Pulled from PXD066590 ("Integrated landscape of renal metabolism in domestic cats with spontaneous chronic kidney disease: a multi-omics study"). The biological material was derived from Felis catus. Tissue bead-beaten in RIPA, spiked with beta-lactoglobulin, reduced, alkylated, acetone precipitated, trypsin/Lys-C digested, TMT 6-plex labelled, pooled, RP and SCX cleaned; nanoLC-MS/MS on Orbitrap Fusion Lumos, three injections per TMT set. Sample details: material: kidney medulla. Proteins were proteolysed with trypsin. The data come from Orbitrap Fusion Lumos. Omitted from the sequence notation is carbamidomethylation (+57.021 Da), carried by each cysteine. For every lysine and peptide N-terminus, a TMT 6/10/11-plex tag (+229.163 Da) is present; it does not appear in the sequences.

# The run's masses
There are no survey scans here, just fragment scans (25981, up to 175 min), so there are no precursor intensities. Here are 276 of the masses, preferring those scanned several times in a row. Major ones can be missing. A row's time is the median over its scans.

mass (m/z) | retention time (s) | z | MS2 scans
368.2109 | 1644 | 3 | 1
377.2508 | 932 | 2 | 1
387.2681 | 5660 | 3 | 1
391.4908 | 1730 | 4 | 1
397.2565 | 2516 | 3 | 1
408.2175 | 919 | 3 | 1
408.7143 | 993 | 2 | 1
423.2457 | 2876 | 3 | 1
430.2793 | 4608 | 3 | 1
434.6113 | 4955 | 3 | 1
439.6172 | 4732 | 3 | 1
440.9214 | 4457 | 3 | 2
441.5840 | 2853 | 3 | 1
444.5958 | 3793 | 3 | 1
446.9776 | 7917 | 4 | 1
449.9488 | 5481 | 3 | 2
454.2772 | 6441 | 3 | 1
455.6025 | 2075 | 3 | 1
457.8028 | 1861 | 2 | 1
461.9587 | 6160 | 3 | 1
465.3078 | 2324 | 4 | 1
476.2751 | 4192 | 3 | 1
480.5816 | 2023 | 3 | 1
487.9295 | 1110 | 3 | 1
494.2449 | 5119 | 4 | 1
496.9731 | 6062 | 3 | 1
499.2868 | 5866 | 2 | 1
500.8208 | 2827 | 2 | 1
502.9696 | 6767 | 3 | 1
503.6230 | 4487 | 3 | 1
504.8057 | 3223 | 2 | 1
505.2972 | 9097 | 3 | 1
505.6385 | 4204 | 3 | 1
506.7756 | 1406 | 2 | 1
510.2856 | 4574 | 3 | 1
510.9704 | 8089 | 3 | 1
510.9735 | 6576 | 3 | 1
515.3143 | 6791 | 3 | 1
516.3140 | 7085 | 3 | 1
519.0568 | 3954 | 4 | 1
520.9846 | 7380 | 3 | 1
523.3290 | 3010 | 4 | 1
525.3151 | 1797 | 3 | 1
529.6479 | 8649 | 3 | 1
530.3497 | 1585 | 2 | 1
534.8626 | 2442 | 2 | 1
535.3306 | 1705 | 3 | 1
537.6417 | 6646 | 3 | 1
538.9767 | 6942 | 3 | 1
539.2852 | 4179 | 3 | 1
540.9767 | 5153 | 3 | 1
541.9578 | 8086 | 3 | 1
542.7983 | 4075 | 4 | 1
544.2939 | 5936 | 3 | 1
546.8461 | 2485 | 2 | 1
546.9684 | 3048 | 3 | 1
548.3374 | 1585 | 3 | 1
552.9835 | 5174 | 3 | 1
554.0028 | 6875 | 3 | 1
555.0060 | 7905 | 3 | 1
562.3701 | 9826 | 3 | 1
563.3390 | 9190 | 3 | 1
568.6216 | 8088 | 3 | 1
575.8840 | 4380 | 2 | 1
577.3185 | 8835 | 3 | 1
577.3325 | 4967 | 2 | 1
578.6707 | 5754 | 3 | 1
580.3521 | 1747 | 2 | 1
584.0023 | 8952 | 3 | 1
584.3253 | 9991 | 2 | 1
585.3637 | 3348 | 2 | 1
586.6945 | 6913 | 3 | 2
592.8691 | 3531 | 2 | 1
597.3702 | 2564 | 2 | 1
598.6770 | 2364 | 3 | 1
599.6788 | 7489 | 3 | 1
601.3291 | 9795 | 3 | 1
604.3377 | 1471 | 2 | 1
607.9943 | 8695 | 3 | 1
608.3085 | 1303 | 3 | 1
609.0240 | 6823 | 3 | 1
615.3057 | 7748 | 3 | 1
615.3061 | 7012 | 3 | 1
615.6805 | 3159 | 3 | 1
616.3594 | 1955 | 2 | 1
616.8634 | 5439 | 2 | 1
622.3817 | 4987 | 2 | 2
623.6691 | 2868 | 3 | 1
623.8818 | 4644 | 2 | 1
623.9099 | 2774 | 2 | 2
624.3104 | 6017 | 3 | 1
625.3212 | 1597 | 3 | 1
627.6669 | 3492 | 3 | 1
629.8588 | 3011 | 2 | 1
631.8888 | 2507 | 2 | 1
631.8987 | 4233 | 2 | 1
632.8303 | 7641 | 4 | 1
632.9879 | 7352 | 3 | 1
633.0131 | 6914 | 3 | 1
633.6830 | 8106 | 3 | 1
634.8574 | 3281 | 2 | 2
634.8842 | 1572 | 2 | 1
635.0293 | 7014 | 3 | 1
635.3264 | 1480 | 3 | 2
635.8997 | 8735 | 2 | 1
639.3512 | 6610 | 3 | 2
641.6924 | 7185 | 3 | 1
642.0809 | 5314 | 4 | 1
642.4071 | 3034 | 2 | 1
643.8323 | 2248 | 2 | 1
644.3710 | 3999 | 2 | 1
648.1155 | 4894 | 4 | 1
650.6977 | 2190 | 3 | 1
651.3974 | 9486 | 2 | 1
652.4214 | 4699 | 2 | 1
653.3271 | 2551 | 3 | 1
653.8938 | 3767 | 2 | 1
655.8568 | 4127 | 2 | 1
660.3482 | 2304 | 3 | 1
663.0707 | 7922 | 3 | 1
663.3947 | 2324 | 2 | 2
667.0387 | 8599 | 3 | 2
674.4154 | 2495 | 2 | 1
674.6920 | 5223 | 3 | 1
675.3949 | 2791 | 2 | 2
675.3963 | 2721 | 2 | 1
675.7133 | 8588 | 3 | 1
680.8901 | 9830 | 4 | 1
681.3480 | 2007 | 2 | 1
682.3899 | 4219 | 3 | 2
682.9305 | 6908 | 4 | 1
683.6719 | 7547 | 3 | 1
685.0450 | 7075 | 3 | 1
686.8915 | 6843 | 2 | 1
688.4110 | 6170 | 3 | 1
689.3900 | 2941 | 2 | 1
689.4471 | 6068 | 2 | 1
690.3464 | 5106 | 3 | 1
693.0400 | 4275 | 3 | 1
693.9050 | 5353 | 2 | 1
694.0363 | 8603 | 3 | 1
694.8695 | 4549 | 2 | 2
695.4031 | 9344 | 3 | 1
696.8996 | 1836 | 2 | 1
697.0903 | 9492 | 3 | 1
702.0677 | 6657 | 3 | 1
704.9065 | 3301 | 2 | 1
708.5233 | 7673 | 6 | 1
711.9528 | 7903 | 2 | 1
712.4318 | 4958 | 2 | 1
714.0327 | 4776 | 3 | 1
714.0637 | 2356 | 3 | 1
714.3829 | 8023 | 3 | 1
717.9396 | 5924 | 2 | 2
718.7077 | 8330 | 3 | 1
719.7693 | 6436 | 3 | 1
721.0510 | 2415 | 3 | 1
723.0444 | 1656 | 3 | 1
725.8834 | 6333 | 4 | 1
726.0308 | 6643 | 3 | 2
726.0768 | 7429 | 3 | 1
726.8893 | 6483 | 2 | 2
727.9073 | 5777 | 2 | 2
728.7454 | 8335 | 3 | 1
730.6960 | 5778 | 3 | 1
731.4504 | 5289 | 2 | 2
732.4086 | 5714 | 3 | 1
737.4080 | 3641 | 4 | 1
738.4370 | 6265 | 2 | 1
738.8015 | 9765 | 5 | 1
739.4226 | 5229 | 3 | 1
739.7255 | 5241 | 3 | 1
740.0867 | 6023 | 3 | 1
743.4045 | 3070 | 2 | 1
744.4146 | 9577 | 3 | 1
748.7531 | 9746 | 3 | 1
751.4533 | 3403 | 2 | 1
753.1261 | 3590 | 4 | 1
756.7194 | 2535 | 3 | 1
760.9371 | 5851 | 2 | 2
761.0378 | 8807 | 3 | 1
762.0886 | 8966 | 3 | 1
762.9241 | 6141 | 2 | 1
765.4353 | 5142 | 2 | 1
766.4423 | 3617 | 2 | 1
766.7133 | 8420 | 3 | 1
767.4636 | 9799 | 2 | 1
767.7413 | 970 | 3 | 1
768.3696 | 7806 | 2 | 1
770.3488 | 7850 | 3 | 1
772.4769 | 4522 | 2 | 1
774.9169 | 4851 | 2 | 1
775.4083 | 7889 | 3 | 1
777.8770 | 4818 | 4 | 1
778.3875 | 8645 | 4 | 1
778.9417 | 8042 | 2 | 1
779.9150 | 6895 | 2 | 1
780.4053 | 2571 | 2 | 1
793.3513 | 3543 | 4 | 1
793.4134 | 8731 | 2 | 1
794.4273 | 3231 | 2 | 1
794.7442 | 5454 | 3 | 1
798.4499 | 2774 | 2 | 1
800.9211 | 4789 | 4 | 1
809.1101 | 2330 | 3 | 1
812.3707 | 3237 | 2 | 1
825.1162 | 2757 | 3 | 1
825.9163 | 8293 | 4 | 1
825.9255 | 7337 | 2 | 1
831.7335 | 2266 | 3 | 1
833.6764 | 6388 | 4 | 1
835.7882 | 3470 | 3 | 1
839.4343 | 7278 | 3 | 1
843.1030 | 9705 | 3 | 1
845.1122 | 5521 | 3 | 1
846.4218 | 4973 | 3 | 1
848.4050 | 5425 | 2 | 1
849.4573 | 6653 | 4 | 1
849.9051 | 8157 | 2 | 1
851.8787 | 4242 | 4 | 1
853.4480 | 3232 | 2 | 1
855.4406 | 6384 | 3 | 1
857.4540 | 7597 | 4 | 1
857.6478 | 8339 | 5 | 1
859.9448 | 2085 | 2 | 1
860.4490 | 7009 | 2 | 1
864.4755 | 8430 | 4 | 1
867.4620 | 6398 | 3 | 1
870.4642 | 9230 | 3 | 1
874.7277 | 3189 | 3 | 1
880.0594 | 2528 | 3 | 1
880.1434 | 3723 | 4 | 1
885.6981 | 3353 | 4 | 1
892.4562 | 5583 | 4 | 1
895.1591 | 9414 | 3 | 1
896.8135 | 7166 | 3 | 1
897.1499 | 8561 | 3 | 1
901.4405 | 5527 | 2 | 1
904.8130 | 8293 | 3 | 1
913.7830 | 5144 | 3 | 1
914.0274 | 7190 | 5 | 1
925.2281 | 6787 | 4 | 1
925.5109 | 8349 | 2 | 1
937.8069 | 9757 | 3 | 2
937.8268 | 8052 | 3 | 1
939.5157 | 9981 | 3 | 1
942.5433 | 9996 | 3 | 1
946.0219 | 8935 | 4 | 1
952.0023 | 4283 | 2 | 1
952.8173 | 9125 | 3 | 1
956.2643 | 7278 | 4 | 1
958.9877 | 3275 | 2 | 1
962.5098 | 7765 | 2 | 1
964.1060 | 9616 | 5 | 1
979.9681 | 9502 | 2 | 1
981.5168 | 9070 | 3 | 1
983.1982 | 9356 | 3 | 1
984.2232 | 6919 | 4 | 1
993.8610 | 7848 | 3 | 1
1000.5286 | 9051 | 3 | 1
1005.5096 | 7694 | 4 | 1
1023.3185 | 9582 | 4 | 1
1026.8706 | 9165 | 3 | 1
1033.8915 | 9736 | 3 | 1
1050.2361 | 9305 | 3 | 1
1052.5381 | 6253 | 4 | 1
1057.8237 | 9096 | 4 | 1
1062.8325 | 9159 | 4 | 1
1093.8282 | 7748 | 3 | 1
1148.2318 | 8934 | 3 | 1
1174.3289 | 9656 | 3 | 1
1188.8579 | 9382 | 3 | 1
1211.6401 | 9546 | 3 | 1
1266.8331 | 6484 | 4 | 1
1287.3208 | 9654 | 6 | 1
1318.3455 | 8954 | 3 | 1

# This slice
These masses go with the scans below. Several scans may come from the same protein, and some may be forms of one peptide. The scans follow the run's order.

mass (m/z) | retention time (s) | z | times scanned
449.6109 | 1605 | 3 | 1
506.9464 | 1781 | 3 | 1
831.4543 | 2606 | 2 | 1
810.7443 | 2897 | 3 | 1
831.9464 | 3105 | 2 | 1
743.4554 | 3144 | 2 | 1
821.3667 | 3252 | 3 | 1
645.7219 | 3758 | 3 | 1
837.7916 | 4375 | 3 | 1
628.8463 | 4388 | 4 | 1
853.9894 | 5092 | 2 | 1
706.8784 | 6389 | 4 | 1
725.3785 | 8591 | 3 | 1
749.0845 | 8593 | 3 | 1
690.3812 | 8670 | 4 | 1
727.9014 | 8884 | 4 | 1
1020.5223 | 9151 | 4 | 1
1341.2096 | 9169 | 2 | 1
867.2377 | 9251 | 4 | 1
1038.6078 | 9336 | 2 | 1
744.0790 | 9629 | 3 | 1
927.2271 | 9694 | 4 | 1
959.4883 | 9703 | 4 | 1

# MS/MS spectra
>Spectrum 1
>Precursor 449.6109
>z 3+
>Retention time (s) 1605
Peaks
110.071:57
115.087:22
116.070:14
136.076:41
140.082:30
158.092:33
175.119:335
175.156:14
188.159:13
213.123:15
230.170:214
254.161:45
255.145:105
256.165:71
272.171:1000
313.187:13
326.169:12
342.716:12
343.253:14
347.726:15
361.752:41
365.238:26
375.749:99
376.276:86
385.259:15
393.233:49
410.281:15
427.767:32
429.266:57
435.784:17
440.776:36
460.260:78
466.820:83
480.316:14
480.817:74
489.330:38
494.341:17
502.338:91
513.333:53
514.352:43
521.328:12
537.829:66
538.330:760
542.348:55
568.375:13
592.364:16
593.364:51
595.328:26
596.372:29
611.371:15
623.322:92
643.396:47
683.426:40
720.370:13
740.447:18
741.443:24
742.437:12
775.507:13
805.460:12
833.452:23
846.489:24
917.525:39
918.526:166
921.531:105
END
Annotated peaks:
175.119,y1 +R
272.171,y2 +P
393.233,b1 +Y
375.749,b2++ +K
480.817,b4++ +PL
538.330,b5++ +D
158.092,y1-NH3
254.161,y2-H2O
255.145,y2-NH3
365.238,a1
326.169,int(PLD)
683.426,int(KPLD)
136.076,Imm-Y
230.170,whole tag
Peptide call: YKPLDPR 0.95
From: Transketolase (TKT, A0ABI7YVR3)

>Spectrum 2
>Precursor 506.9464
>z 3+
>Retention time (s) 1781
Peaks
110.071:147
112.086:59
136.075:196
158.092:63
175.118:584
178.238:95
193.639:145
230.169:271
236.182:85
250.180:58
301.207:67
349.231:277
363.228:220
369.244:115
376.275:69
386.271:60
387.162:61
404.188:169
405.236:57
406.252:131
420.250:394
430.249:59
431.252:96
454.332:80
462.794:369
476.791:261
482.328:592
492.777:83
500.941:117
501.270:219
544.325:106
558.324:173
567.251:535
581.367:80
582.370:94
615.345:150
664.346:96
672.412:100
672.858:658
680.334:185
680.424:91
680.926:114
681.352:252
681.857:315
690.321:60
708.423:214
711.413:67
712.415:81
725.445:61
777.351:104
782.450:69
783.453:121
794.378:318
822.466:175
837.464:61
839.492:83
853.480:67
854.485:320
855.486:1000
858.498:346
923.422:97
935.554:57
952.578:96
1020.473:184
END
Annotated peaks:
175.118,y1 +R
404.188,y3 +ND
567.251,y4 +Y
680.334,y5 +L
794.378,y6 +N
923.422,y7 +E
1020.473,y8 +P
386.271,b1 +R
193.639,b1++
250.180,b2++ +L
725.445,b4 +PE
363.228,b4++
839.492,b5 +N
420.250,b5++
952.578,b6 +L
476.791,b6++
558.324,b7++ +Y
615.345,b8++ +N
672.858,b9++ +D
158.092,y1-NH3
387.162,y3-NH3
777.351,y6-NH3
482.328,b2-NH3
708.423,b4-NH3
822.466,b5-NH3
935.554,b6-NH3
664.346,b9-NH3++
500.941,parent-H2O+++
501.270,parent-NH3+++
112.086,Imm-R-NH3
136.075,Imm-Y
230.169,whole tag
Peptide call: RLPENLYNDR 0.99
From: Cytochrome b-c1 complex subunit 7 (UQCRB, A0ABI7YQP3)

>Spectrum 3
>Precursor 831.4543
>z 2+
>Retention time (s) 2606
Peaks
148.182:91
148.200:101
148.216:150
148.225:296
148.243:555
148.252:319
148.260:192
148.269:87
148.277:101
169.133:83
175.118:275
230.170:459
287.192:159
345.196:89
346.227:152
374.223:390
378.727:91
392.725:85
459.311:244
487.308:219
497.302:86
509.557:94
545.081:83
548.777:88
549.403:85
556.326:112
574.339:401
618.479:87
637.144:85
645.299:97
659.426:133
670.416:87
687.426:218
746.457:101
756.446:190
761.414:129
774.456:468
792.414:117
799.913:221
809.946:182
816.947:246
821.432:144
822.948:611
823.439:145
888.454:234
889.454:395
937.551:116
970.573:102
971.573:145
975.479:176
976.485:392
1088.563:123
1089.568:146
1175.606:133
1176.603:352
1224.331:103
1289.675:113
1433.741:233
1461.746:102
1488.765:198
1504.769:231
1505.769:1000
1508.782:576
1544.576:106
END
Annotated peaks:
175.118,y1 +R
888.454,y8
975.479,y9 +S
1088.563,y10 +L
1175.606,y11 +S
287.192,b1 +G
374.223,b2 +S
487.308,b3 +L
574.339,b4 +S
687.426,b5 +L
774.456,b6 +S
970.573,b8 +PV
556.326,b4-H2O
756.446,b6-H2O
346.227,a2
459.311,a3
659.426,a5
746.457,a6
822.948,parent-NH3++
230.170,whole tag
1089.568,y10 13C
Peptide call: GSLSLSPVSNTSQR 0.99
From: Sterol carrier protein 2 (SCP2, A0ABI7ZBT2)

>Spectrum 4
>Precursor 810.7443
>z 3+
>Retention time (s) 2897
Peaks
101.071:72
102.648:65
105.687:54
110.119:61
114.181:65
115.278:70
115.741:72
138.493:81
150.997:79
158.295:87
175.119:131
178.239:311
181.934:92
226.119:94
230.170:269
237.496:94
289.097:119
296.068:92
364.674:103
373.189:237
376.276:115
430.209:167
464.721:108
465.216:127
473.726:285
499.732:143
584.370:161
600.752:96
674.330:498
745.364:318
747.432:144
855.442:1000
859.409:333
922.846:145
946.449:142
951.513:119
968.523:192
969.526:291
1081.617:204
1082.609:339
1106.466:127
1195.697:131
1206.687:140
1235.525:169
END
Annotated peaks: no assignments
Peptide call: unidentified
A peptide near this m/z would explain some peaks: NTNDANSCQIIIPQNQVNR, 3+, precursor 810.08. Ions: y1 175.119, b4 674.330, b5 745.364, y7 855.442, b6 859.409, b7 946.449, y8 968.523, y9 1081.617, b8 1106.466

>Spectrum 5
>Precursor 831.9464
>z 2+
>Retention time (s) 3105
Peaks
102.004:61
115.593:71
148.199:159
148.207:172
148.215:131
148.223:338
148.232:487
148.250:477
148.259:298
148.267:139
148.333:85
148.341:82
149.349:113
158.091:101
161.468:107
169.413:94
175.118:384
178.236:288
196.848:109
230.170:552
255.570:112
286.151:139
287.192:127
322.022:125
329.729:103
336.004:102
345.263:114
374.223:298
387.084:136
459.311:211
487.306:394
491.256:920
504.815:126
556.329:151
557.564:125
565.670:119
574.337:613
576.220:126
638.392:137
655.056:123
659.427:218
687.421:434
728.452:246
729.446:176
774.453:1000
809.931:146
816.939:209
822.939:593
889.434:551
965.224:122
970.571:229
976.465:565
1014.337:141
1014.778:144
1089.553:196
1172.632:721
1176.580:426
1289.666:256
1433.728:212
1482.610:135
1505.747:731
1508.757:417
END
Relative to scan 3, the neutral mass is about 0.98 Da heavier. Recurring here: scan 3's b1, b2, b3, b4, b5, b6, b8 and y1. Moved by the same mass: that scan's y8 to 889.434, y9 to 976.465, y10 to 1089.553, y11 to 1176.580.
Annotated peaks:
175.118,y1 +R
491.256,y4 +TSQ
889.434,y8
976.465,y9 +S
1089.553,y10 +L
1176.580,y11 +S
1289.666,y12 +L
287.192,b1 +G
374.223,b2 +S
487.306,b3 +L
574.337,b4 +S
687.421,b5 +L
774.453,b6 +S
970.571,b8 +PV
1172.632,b10 +SN[Deamidated]
158.091,y1-NH3
286.151,y2-NH3
556.329,b4-H2O
459.311,a3
659.427,a5
822.939,parent-H2O++
230.170,whole tag
Peptide call: GSLSLSPVSN[Deamidated]TSQR 0.99
From: Sterol carrier protein 2 (SCP2, A0ABI7ZBT2)

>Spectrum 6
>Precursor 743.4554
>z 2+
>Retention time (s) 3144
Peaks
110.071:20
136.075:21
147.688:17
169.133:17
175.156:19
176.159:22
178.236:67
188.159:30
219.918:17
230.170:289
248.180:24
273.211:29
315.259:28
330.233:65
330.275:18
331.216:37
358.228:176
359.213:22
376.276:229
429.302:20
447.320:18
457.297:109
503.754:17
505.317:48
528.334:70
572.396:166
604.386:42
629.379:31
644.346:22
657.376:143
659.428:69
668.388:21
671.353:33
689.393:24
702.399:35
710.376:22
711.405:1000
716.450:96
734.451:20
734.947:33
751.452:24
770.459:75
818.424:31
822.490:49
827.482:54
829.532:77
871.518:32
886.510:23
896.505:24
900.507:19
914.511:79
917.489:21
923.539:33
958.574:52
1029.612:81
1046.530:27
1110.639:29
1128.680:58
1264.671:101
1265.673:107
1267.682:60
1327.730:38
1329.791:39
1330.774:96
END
Annotated peaks:
376.276,y1 +K
572.396,y3 +PV
659.428,y4 +S
716.450,y5 +G
829.532,y6 +L
958.574,y7 +E
1029.612,y8 +A
1128.680,y9 +V
358.228,b1 +Q
457.297,b2 +V
528.334,b3 +A
657.376,b4 +E
770.459,b5 +L
827.482,b6 +G
914.511,b7 +S
1110.639,b9 +PV
896.505,b7-H2O
330.233,a1
429.302,a2
629.379,a4
734.451,parent-H2O++
734.947,parent-NH3++
230.170,whole tag
Peptide call: QVAELGSPVK 0.99
From: Spondin-1 (SPON1, A0ABI7XIF1)

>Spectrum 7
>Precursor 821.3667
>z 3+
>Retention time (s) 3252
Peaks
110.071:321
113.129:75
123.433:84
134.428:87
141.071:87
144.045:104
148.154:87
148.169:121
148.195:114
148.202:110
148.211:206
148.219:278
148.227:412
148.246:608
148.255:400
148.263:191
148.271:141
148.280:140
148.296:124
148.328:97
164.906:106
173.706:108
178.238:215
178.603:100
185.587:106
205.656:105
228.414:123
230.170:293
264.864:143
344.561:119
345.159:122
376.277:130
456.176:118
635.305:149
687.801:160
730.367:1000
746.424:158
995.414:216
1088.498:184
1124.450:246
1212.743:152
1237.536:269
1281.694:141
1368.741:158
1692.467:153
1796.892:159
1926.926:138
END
Annotated peaks:
730.367,y6
1088.498,y9 +WGD
995.414,b6
1124.450,b7 +E
1237.536,b8 +L
687.801,b9++ +H
110.071,Imm-H
230.170,whole tag
Peptide call: TCSECQELHWGDPGLQCR 0.90
From: Laminin subunit beta 2 (LAMB2, A0ABI8ASV9)

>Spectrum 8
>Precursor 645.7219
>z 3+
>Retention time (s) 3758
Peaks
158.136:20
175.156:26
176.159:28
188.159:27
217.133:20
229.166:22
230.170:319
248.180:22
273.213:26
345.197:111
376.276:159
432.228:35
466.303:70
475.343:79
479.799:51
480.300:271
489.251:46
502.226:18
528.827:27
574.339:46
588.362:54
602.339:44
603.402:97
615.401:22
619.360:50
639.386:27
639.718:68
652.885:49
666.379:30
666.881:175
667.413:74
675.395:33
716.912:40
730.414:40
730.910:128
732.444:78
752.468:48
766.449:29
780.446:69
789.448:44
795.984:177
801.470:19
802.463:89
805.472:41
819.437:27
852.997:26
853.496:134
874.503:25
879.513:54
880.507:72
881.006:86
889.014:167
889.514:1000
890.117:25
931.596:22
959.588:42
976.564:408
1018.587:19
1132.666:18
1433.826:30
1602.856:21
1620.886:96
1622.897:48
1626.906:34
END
Annotated peaks:
376.276,y1 +K
475.343,y2 +V
603.402,y3 +Q
732.444,y4 +E
879.513,y5 +F
976.564,y6 +P
667.413,y7++ +K
752.468,y9++ +GL
795.984,y10++ +S
345.197,b1 +D
432.228,b2 +S
489.251,b3 +G
602.339,b4 +L
959.588,b5 +K
480.300,b5++
528.827,b6++ +P
666.881,b8++ +FE
730.910,b9++ +Q
780.446,b10++ +V
574.339,a4
931.596,a5
639.718,parent-H2O+++
502.226,int(PFEQ)
615.401,int(SGLK)
230.170,whole tag
Peptide call: DSGLKPFEQVK 0.99
From: Long-chain-fatty-acid--CoA ligase (ACSL1, A0ABI7X0L3)

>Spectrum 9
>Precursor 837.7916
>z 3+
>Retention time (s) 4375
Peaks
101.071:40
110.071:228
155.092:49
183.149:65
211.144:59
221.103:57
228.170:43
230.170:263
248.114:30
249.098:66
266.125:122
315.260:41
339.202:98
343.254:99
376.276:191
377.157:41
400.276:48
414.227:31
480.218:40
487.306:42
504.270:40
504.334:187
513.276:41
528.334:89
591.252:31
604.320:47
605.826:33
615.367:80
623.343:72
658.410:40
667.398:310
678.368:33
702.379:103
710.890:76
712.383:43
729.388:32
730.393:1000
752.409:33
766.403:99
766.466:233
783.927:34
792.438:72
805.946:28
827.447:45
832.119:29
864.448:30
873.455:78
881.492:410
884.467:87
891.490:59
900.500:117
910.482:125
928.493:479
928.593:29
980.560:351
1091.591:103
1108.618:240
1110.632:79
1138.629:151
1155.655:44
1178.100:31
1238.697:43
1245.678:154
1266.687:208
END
Annotated peaks:
376.276,y1 +K
504.334,y2 +Q
667.398,y3 +Y
766.466,y4 +V
881.492,y5 +D
980.560,y6 +V
1108.618,y7 +Q
1245.678,y8 +H
623.343,y8++
792.438,y11++ +PLQ
891.490,y13++ +PT
343.254,b1 +L
400.276,b2 +G
528.334,b3 +Q
615.367,b4 +S
730.393,b5 +D
827.447,b6 +P
928.493,b7 +T
1138.629,b9 +PL
1266.687,b10 +Q
702.379,b11++ +H
766.403,b12++ +Q
873.455,b14++ +VD
487.306,y2-NH3
1091.591,y7-NH3
678.368,y9-H2O++
783.927,y11-NH3++
712.383,b5-H2O
910.482,b7-H2O
864.448,b14-H2O++
315.260,a1
900.500,a7
1110.632,a9
1238.697,a10
832.119,parent-NH3+++
183.149,int(PL-CO)
211.144,int(PL)
266.125,int(QH)
339.202,int(PLQ)
480.218,int(HQVD)
604.320,int(PLQHQ)
101.071,Imm-Q
110.071,Imm-H
230.170,whole tag
Peptide call: LGQSDPTPLQHQVDVYQK 0.99
From: Transketolase (TKT, A0ABI7YVR3)

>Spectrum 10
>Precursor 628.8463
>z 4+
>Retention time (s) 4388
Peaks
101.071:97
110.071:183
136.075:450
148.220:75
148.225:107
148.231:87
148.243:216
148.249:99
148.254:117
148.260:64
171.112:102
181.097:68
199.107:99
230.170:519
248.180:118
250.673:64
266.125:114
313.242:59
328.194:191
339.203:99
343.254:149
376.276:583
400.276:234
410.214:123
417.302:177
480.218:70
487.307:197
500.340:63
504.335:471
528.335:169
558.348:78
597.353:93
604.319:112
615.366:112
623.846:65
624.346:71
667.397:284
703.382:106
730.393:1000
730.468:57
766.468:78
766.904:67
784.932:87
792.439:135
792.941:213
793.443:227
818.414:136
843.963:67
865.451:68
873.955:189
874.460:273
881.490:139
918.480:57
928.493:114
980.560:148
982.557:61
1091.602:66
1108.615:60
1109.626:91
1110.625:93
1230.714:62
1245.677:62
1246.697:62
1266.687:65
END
Annotated peaks:
376.276,y1 +K
504.335,y2 +Q
667.397,y3 +Y
766.468,y4 +V
881.490,y5 +D
980.560,y6 +V
1108.615,y7 +Q
1245.677,y8 +H
792.439,y11++ +PLQ
343.254,b1 +L
400.276,b2 +G
528.335,b3 +Q
615.366,b4 +S
730.393,b5 +D
928.493,b7 +PT
1266.687,b10 +PLQ
487.307,y2-NH3
1091.602,y7-NH3
597.353,b4-H2O
500.340,a3
171.112,int(PT-CO)
181.097,int(PT-H2O)
199.107,int(PT)
266.125,int(QH)
339.203,int(PLQ)
480.218,int(HQVD)
604.319,int(PLQHQ)
101.071,Imm-Q
110.071,Imm-H
136.075,Imm-Y
230.170,whole tag
792.941,y11++ 13C
793.443,y11++ 13C2
1109.626,y7 13C
1110.625,y7 13C2
Peptide call: LGQSDPTPLQHQVDVYQK isolated at M+1 0.99
From: Transketolase (TKT, A0ABI7YVR3)

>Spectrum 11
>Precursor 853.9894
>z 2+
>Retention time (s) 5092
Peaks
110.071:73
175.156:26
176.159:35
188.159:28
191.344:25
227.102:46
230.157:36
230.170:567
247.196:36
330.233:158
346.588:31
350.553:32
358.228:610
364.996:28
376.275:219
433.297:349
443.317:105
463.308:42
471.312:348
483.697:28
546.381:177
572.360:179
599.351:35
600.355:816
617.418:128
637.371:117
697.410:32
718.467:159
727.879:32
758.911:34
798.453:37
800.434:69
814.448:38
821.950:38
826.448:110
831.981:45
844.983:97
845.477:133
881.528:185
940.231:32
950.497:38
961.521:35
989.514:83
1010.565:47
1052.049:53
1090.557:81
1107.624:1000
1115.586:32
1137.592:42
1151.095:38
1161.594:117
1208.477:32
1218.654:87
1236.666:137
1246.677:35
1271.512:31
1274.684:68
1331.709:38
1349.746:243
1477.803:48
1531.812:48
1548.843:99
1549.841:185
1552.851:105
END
Annotated peaks:
376.275,y1 +K
433.297,y2 +G
546.381,y3 +L
617.418,y4 +A
718.467,y5 +T
881.528,y6 +Y
1010.565,y7 +E
1107.624,y8 +P
1236.666,y9 +E
1349.746,y10 +L
358.228,b1 +Q
471.312,b2 +L
600.355,b3 +E
697.410,b4 +P
826.448,b5 +E
989.514,b6 +Y
1090.557,b7 +T
1161.594,b8 +A
1274.684,b9 +L
1331.709,b10 +G
1218.654,y9-H2O
330.233,a1
443.317,a2
572.360,a3
798.453,a5
961.521,a6
844.983,parent-H2O++
845.477,parent-NH3++
227.102,int(EP)
230.170,whole tag
Peptide call: QLEPEYTALGK 0.99
From: Protein disulfide-isomerase (PDIA4, A0ABI8A4T8)

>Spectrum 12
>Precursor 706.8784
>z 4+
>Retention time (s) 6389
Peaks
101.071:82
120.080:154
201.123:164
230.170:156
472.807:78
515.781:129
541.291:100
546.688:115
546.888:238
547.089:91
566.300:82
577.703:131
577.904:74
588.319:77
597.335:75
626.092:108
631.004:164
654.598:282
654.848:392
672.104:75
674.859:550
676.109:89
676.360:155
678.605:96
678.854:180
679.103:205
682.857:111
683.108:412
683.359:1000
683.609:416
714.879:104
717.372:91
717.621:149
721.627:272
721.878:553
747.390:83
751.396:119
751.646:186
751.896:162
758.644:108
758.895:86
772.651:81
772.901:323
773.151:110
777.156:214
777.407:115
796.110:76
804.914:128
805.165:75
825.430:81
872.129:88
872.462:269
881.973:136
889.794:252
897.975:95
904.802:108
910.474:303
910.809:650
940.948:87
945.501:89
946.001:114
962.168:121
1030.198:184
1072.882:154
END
Annotated peaks:
472.807,y6++
897.975,y13++
515.781,b7++
566.300,b8++ +T
940.948,b14++
230.170,whole tag
Peptide call: LGLMRDDTIYENDDVKEAIR 0.60
From: Cytochrome b-c1 complex subunit 7 (UQCRB, A0ABI7YQP3), if the peptide is right

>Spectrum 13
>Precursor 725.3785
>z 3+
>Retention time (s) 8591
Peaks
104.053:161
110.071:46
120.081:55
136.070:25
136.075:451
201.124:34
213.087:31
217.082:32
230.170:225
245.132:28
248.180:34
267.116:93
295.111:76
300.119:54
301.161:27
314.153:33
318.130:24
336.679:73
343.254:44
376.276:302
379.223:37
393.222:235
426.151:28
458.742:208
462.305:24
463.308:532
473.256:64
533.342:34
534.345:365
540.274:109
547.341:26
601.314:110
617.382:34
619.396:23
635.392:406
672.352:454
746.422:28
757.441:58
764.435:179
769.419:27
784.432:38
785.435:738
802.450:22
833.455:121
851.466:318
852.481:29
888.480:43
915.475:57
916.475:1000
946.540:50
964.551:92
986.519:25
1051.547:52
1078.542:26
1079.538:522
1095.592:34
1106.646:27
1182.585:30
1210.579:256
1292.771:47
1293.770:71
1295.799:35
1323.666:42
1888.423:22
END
Annotated peaks:
376.276,y1 +K
463.308,y2 +S
534.345,y3 +A
635.392,y4 +T
764.435,y5 +E
851.466,y6 +S
964.551,y7 +L
1095.592,y8 +M
473.256,b2 +QD
601.314,b3 +Q
672.352,b4 +A
785.435,b5 +I
916.475,b6 +M
1079.538,b7 +Y
1210.579,b8 +M
1323.666,b9 +L
617.382,y4-H2O
746.422,y5-H2O
833.455,y6-H2O
946.540,y7-H2O
757.441,a5
888.480,a6
1051.547,a7
1182.585,a8
201.124,int(LS)
217.082,int(SE)
245.132,int(IM)
267.116,int(MY-CO)
295.111,int(MY)
300.119,int(SET-H2O)
318.130,int(SET)
426.151,int(MYM)
104.053,Imm-M
136.075,Imm-Y
230.170,whole tag
Peptide call: QDQAIMYMLSETASK 0.99
From: Glycine N-acyltransferase-like protein (GLYAT, A0ABI7YFY7)

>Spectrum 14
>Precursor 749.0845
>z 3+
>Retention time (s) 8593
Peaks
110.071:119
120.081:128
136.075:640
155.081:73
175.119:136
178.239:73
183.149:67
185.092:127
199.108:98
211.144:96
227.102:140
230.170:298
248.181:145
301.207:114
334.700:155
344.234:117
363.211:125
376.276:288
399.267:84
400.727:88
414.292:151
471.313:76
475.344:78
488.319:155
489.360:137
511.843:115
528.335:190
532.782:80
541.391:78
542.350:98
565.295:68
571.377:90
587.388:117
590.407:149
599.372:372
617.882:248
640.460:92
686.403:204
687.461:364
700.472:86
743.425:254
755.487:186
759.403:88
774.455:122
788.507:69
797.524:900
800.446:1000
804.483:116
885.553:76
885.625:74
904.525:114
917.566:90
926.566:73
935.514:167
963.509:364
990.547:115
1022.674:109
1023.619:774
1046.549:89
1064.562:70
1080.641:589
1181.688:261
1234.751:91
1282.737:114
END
Annotated peaks:
175.119,y1 +R
488.319,y4 +SLL
587.388,y5 +V
700.472,y6 +L
797.524,y7 +P
399.267,y7++
926.566,y8 +E
1023.619,y9 +P
1080.641,y10 +G
1181.688,y11 +T
1282.737,y12 +T
301.207,b1 +A
414.292,b2 +L
471.313,b3 +G
528.335,b4 +G
599.372,b5 +A
686.403,b6 +S
743.425,b7 +G
800.446,b8 +G
963.509,b9 +Y
1064.562,b10 +T
1046.549,b10-H2O
571.377,a5
935.514,a9
155.081,int(GP)
183.149,int(PL-CO)
199.108,int(PE-CO)
211.144,int(PL)
227.102,int(PE)
136.075,Imm-Y
230.170,whole tag
Peptide call: ALGGASGGYTTGPEPLVSLLR 0.99
From: Aminotransferase class I/classII large domain-containing protein (GCAT, A0ABI8A3Y7)

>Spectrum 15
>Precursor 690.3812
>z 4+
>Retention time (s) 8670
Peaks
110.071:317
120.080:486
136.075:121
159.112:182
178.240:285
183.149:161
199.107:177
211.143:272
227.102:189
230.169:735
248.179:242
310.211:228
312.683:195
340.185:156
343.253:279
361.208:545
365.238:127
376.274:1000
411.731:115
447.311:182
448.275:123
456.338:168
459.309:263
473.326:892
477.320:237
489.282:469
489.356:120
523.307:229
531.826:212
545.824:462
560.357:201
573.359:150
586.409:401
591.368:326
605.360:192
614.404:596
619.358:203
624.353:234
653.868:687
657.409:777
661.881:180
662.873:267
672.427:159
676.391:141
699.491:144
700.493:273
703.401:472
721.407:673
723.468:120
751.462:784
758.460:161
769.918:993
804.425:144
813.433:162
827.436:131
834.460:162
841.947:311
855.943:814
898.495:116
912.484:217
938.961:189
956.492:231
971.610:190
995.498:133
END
Annotated peaks:
376.274,y1 +K
523.307,y2 +M[Oxidation]
624.353,y3 +T
312.683,y3++
721.407,y4 +P
361.208,y4++
411.731,y5++ +T
614.404,b4
751.462,b5 +H
489.282,b7++ +PE
545.824,b8++ +L
619.358,b9++ +F
662.873,b10++ +S
769.918,b12++ +VD
827.436,b13++ +N[Deamidated]
855.943,b14++ +G
912.484,b15++ +L
459.309,y2-CH4SO
560.357,y3-CH4SO
657.409,y4-CH4SO
703.401,y4-H2O
758.460,y5-CH4SO
653.868,b10-H2O++
473.326,a3
586.409,a4
723.468,a5
199.107,int(TP)
227.102,int(PE)
340.185,int(PEL)
110.071,Imm-H
120.080,Imm-F
230.169,whole tag
Peptide call: GITLHPELFSVDN[Deamidated]GLLTPTM[Oxidation]K 0.98
From: Long-chain-fatty-acid--CoA ligase (ACSL1, A0ABI7X0L3)

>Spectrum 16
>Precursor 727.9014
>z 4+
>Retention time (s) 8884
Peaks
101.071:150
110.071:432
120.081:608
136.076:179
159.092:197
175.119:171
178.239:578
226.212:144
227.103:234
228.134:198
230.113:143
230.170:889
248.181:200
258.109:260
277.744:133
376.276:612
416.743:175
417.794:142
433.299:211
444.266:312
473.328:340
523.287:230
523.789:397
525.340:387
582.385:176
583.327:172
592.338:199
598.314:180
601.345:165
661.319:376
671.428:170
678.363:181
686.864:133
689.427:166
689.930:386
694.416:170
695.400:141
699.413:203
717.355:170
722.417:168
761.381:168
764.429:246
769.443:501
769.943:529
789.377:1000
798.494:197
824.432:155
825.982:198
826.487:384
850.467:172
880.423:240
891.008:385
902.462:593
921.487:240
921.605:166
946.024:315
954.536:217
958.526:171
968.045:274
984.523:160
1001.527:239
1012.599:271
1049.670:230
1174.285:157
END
Annotated peaks:
376.276,y1 +K
417.794,y3++ +TK
921.605,y4 +S
1049.670,y5 +Q
525.340,y5++
689.427,y8++ +SQI
769.443,y9++ +C
825.982,y10++ +I
954.536,y12++ +QE
661.319,b4
789.377,b5 +Q
902.462,b6 +I
1001.527,b7 +V
946.024,y12-NH3++
761.381,a5
101.071,Imm-Q
230.170,whole tag
769.943,y9++ 13C
826.487,y10++ 13C
Peptide call: NMADQIVQEICSQIQSTKK 0.99
From: Transketolase (TKT, A0ABI7YVR3)

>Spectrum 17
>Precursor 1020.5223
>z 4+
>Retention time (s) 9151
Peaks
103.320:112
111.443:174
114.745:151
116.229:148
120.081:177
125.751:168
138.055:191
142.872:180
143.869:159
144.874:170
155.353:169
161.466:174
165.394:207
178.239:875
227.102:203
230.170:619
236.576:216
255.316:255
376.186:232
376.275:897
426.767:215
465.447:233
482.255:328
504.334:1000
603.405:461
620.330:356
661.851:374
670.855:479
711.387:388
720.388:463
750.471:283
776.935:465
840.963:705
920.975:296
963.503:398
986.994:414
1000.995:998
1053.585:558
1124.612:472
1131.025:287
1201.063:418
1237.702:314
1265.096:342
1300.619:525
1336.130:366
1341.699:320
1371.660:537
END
Annotated peaks:
376.275,y1 +K
504.334,y2 +Q
603.405,y3 +V
750.471,y4 +F
1053.585,y7 +SDT
1124.612,y8 +A
1237.702,y9 +L
963.503,b6
482.255,b6++
620.330,b8++ +YL
670.855,b9++ +T
720.388,b10++ +V
776.935,b11++ +L
840.963,b12++ +Q
920.975,b13++ +C
1000.995,b14++ +C
1201.063,b18++
1265.096,b20++ +GA
1300.619,b21++ +A
1336.130,b22++ +A
1371.660,b23++ +A
661.851,b9-H2O++
711.387,b10-H2O++
376.186,int(EVF)
120.081,Imm-F
230.170,whole tag
Peptide call: SREVFDYLTVLQCCPTSDGAAAAVLASDTFVQK isolated at M+1 0.99
From: Sterol carrier protein 2 (SCP2, A0ABI7ZBT2)

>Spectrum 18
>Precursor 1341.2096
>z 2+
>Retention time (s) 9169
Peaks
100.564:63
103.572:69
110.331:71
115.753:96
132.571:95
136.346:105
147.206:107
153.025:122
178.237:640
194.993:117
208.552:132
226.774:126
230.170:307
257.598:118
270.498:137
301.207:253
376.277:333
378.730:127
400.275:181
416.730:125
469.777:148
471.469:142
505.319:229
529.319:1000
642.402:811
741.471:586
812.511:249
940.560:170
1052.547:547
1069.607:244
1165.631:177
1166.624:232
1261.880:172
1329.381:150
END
Annotated peaks:
376.277,y1 +K
505.319,y2 +E
1052.547,y7
1165.631,y8 +L
301.207,b1 +A
400.275,b2 +V
529.319,b3 +E
642.402,b4 +I
741.471,b5 +V
812.511,b6 +A
940.560,b7 +Q
1069.607,b8 +E
230.170,whole tag
Peptide call: AVEIVAQEMVTDLPSSFEEK isolated at M+1 0.99
From: Sterol carrier protein 2 (SCP2, A0ABI7ZBT2)

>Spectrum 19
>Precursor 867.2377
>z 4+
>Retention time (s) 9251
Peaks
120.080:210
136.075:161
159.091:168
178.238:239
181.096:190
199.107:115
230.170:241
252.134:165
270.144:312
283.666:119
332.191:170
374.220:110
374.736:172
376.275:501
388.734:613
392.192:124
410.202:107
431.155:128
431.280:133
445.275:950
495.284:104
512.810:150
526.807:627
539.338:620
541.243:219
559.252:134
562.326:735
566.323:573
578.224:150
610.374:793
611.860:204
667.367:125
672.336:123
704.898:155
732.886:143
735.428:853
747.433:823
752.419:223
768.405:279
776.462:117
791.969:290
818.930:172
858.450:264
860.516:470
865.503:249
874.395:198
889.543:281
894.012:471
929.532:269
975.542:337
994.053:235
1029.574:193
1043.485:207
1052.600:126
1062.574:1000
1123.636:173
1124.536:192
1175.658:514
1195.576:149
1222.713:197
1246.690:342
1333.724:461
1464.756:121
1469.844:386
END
Annotated peaks:
376.275,y1 +K
1469.844,y10
735.428,y10++
791.969,y11++ +L
865.503,y12++ +F
894.012,y13++ +G
929.532,y14++ +A
994.053,y15++ +E
1029.574,y16++ +A
495.284,b3 +GHA
566.323,b4 +A
283.666,b4++
332.191,b5++ +P
776.462,b6 +I
388.734,b6++
889.543,b7 +L
445.275,b7++
1052.600,b8 +Y
526.807,b8++
1123.636,b9 +A
562.326,b9++
1222.713,b10 +V
611.860,b10++
704.898,b11++ +W
120.080,Imm-F
136.075,Imm-Y
159.091,Imm-W
230.170,whole tag
Peptide call: GHAAPILYAVWAEAGFLPEEELLNLRK 0.99
From: Transketolase (TKT, A0ABI7YVR3)

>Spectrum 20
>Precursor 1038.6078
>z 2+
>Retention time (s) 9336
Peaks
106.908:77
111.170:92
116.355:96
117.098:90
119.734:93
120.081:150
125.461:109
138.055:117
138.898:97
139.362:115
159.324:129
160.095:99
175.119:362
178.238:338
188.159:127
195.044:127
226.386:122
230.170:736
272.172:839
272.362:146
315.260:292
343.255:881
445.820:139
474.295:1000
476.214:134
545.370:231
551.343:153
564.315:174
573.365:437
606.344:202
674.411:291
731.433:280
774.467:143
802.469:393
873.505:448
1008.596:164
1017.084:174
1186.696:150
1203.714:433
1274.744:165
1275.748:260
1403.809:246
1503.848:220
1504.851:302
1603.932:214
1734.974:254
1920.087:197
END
Annotated peaks:
175.119,y1 +R
1203.714,y11
1274.744,y12 +A
1503.848,y15 +TGA
343.255,b1 +L
474.295,b2 +M
573.365,b3 +V
674.411,b4 +T
731.433,b5 +G
802.469,b6 +A
873.505,b7 +A
315.260,a1
545.370,a3
120.081,Imm-F
230.170,whole tag
1504.851,y15 13C
Peptide call: LMVTGAAPVSATVLTFLR 0.90
From: Long-chain-fatty-acid--CoA ligase (ACSL1, A0ABI7X0L3)

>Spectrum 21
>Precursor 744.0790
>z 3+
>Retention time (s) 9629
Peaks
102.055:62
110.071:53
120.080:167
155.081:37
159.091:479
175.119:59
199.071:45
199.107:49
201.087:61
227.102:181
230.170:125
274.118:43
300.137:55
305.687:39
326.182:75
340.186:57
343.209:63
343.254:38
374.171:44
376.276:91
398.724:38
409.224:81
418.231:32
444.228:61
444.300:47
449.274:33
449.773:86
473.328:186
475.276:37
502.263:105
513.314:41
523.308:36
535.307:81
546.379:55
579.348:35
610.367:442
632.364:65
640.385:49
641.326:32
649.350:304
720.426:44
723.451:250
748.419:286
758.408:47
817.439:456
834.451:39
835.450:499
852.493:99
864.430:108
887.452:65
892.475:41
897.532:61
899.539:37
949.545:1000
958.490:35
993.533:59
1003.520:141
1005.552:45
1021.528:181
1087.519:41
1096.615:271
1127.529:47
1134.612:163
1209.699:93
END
Annotated peaks:
175.119,y1 +R
343.209,y3 +PA
513.314,y5 +GL
610.367,y6 +P
305.687,y6++
723.451,y7 +L
852.493,y8 +E
949.545,y9 +P
475.276,y9++
1096.615,y10 +F
1209.699,y11 +L
535.307,b3 +FSA
649.350,b4 +N
748.419,b5 +V
835.450,b6 +S
1021.528,b7 +W
1134.612,b8 +L
326.182,y3-NH3
817.439,b6-H2O
1003.520,b7-H2O
720.426,a5
993.533,a7
155.081,int(PG)
199.107,int(PE-CO)
227.102,int(PE)
274.118,int(SW)
340.186,int(PEL)
374.171,int(FPE)
102.055,Imm-E
120.080,Imm-F
159.091,Imm-W
230.170,whole tag
Peptide call: FSANVSWLFPELPGLPAR 0.99
From: Hydroxypyruvate isomerase (putative) (HYI, A0ABI8AF89)

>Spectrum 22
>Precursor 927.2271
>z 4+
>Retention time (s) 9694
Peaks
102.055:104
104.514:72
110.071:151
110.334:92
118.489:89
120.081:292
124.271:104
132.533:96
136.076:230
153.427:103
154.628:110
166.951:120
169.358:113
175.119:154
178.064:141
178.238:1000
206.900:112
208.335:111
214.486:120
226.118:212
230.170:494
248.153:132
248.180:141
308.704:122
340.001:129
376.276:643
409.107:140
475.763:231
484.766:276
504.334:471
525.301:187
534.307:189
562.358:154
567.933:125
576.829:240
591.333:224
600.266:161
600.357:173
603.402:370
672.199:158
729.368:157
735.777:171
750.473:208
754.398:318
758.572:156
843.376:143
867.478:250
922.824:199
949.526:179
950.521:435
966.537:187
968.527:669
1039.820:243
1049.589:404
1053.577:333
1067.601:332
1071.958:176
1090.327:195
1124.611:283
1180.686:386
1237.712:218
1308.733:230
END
Annotated peaks:
376.276,y1 +K
504.334,y2 +Q
603.402,y3 +V
750.473,y4 +F
966.537,y6 +DT
1053.577,y7 +S
1124.611,y8 +A
1237.712,y9 +L
591.333,b3 +VFD
754.398,b4 +Y
867.478,b5 +L
968.527,b6 +T
1067.601,b7 +V
1180.686,b8 +L
1308.733,b9 +Q
949.526,y6-NH3
950.521,b6-H2O
1049.589,b7-H2O
120.081,Imm-F
136.076,Imm-Y
230.170,whole tag
Peptide call: VFDYLTVLQCCPTSDGAAAAVLASDTFVQK 0.99
From: Sterol carrier protein 2 (SCP2, A0ABI7ZBT2)

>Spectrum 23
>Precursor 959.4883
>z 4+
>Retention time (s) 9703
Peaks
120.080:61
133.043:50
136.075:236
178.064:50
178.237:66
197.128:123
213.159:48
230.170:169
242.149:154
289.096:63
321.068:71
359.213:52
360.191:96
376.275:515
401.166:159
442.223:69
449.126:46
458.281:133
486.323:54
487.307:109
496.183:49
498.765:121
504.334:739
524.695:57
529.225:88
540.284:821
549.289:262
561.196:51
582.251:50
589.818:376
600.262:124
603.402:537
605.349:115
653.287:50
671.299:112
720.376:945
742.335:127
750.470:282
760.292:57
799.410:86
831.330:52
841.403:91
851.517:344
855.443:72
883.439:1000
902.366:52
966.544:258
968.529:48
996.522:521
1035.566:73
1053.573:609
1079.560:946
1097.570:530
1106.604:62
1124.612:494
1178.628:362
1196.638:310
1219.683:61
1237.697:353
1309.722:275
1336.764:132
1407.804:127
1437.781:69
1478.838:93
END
Compared with scan 22, this peptide measures about 129.04 Da heavier. The peaks in common include that scan's y1, y2, y3, y4, y6, y7, y8 and y9. Shifted by that mass: scan 22's b3 to 720.376 (b4 here), b4 to 883.439 (b5 here), b5 to 996.522 (b6 here), b6 to 1097.570 (b7 here), b7 to 1196.638 (b8 here).
Annotated peaks:
376.275,y1 +K
504.334,y2 +Q
603.402,y3 +V
750.470,y4 +F
851.517,y5 +T
966.544,y6 +D
1053.573,y7 +S
1124.612,y8 +A
1237.697,y9 +L
1336.764,y10 +V
1407.804,y11 +A
1478.838,y12 +A
359.213,b1 +E
458.281,b2 +V
605.349,b3 +F
720.376,b4 +D
883.439,b5 +Y
996.522,b6 +L
1097.570,b7 +T
1196.638,b8 +V
1309.722,b9 +L
1437.781,b10 +Q
486.323,y2-H2O
487.307,y2-NH3
1035.566,y7-H2O
1106.604,y8-H2O
1219.683,y9-H2O
1079.560,b7-H2O
1178.628,b8-H2O
855.443,a5
968.529,a6
213.159,int(VL)
242.149,int(LQ)
289.096,int(QC)
321.068,int(CC)
401.166,int(PTSD)
449.126,int(QCC)
529.225,int(PTSDGA)
120.080,Imm-F
133.043,Imm-C(cam)
136.075,Imm-Y
230.170,whole tag
Peptide call: EVFDYLTVLQCCPTSDGAAAAVLASDTFVQK 0.99
From: Sterol carrier protein 2 (SCP2, A0ABI7ZBT2)

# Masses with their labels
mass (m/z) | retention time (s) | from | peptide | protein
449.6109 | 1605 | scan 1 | YKPLDPR | TKT
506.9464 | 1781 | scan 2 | RLPENLYNDR | UQCRB
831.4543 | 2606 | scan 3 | GSLSLSPVSNTSQR | SCP2
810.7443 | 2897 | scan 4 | unlabelled | -
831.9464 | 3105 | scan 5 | GSLSLSPVSN[Deamidated]TSQR | SCP2
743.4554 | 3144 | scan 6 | QVAELGSPVK | SPON1
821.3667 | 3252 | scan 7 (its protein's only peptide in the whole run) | TCSECQELHWGDPGLQCR | LAMB2 (rests on one peptide)
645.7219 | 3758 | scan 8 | DSGLKPFEQVK | ACSL1
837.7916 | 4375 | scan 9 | LGQSDPTPLQHQVDVYQK | TKT
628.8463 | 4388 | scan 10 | LGQSDPTPLQHQVDVYQK isolated at M+1 | TKT
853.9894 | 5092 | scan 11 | QLEPEYTALGK | PDIA4
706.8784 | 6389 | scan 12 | LGLMRDDTIYENDDVKEAIR (uncertain) | UQCRB, if the peptide is right
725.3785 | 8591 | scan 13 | QDQAIMYMLSETASK | GLYAT
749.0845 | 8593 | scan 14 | ALGGASGGYTTGPEPLVSLLR | GCAT
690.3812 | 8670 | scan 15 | GITLHPELFSVDN[Deamidated]GLLTPTM[Oxidation]K | ACSL1
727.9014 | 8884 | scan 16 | NMADQIVQEICSQIQSTKK | TKT
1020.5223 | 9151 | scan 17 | SREVFDYLTVLQCCPTSDGAAAAVLASDTFVQK isolated at M+1 | SCP2
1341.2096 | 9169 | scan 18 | AVEIVAQEMVTDLPSSFEEK isolated at M+1 | SCP2
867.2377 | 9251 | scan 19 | GHAAPILYAVWAEAGFLPEEELLNLRK | TKT
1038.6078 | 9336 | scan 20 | LMVTGAAPVSATVLTFLR | ACSL1
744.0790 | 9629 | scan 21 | FSANVSWLFPELPGLPAR | HYI
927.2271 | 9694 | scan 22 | VFDYLTVLQCCPTSDGAAAAVLASDTFVQK | SCP2
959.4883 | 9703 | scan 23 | EVFDYLTVLQCCPTSDGAAAAVLASDTFVQK | SCP2

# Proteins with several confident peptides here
- Scans 1, 9, 10, 16 and 19: 4 peptides of Transketolase (TKT, A0ABI7YVR3). These scans cover residues 58-64, 76-102, 250-267 and 328-346 of its 686 residues.
- Scans 3, 5, 17, 18, 22 and 23: 5 peptides of Sterol carrier protein 2 (SCP2, A0ABI7ZBT2). These scans cover residues 141-154, 230-262 and 269-288 of its 562 residues.
- Scans 8, 15 and 20: 3 peptides of Long-chain-fatty-acid--CoA ligase (ACSL1, A0ABI7X0L3). These scans cover residues 430-447 and 644-675 of its 698 residues.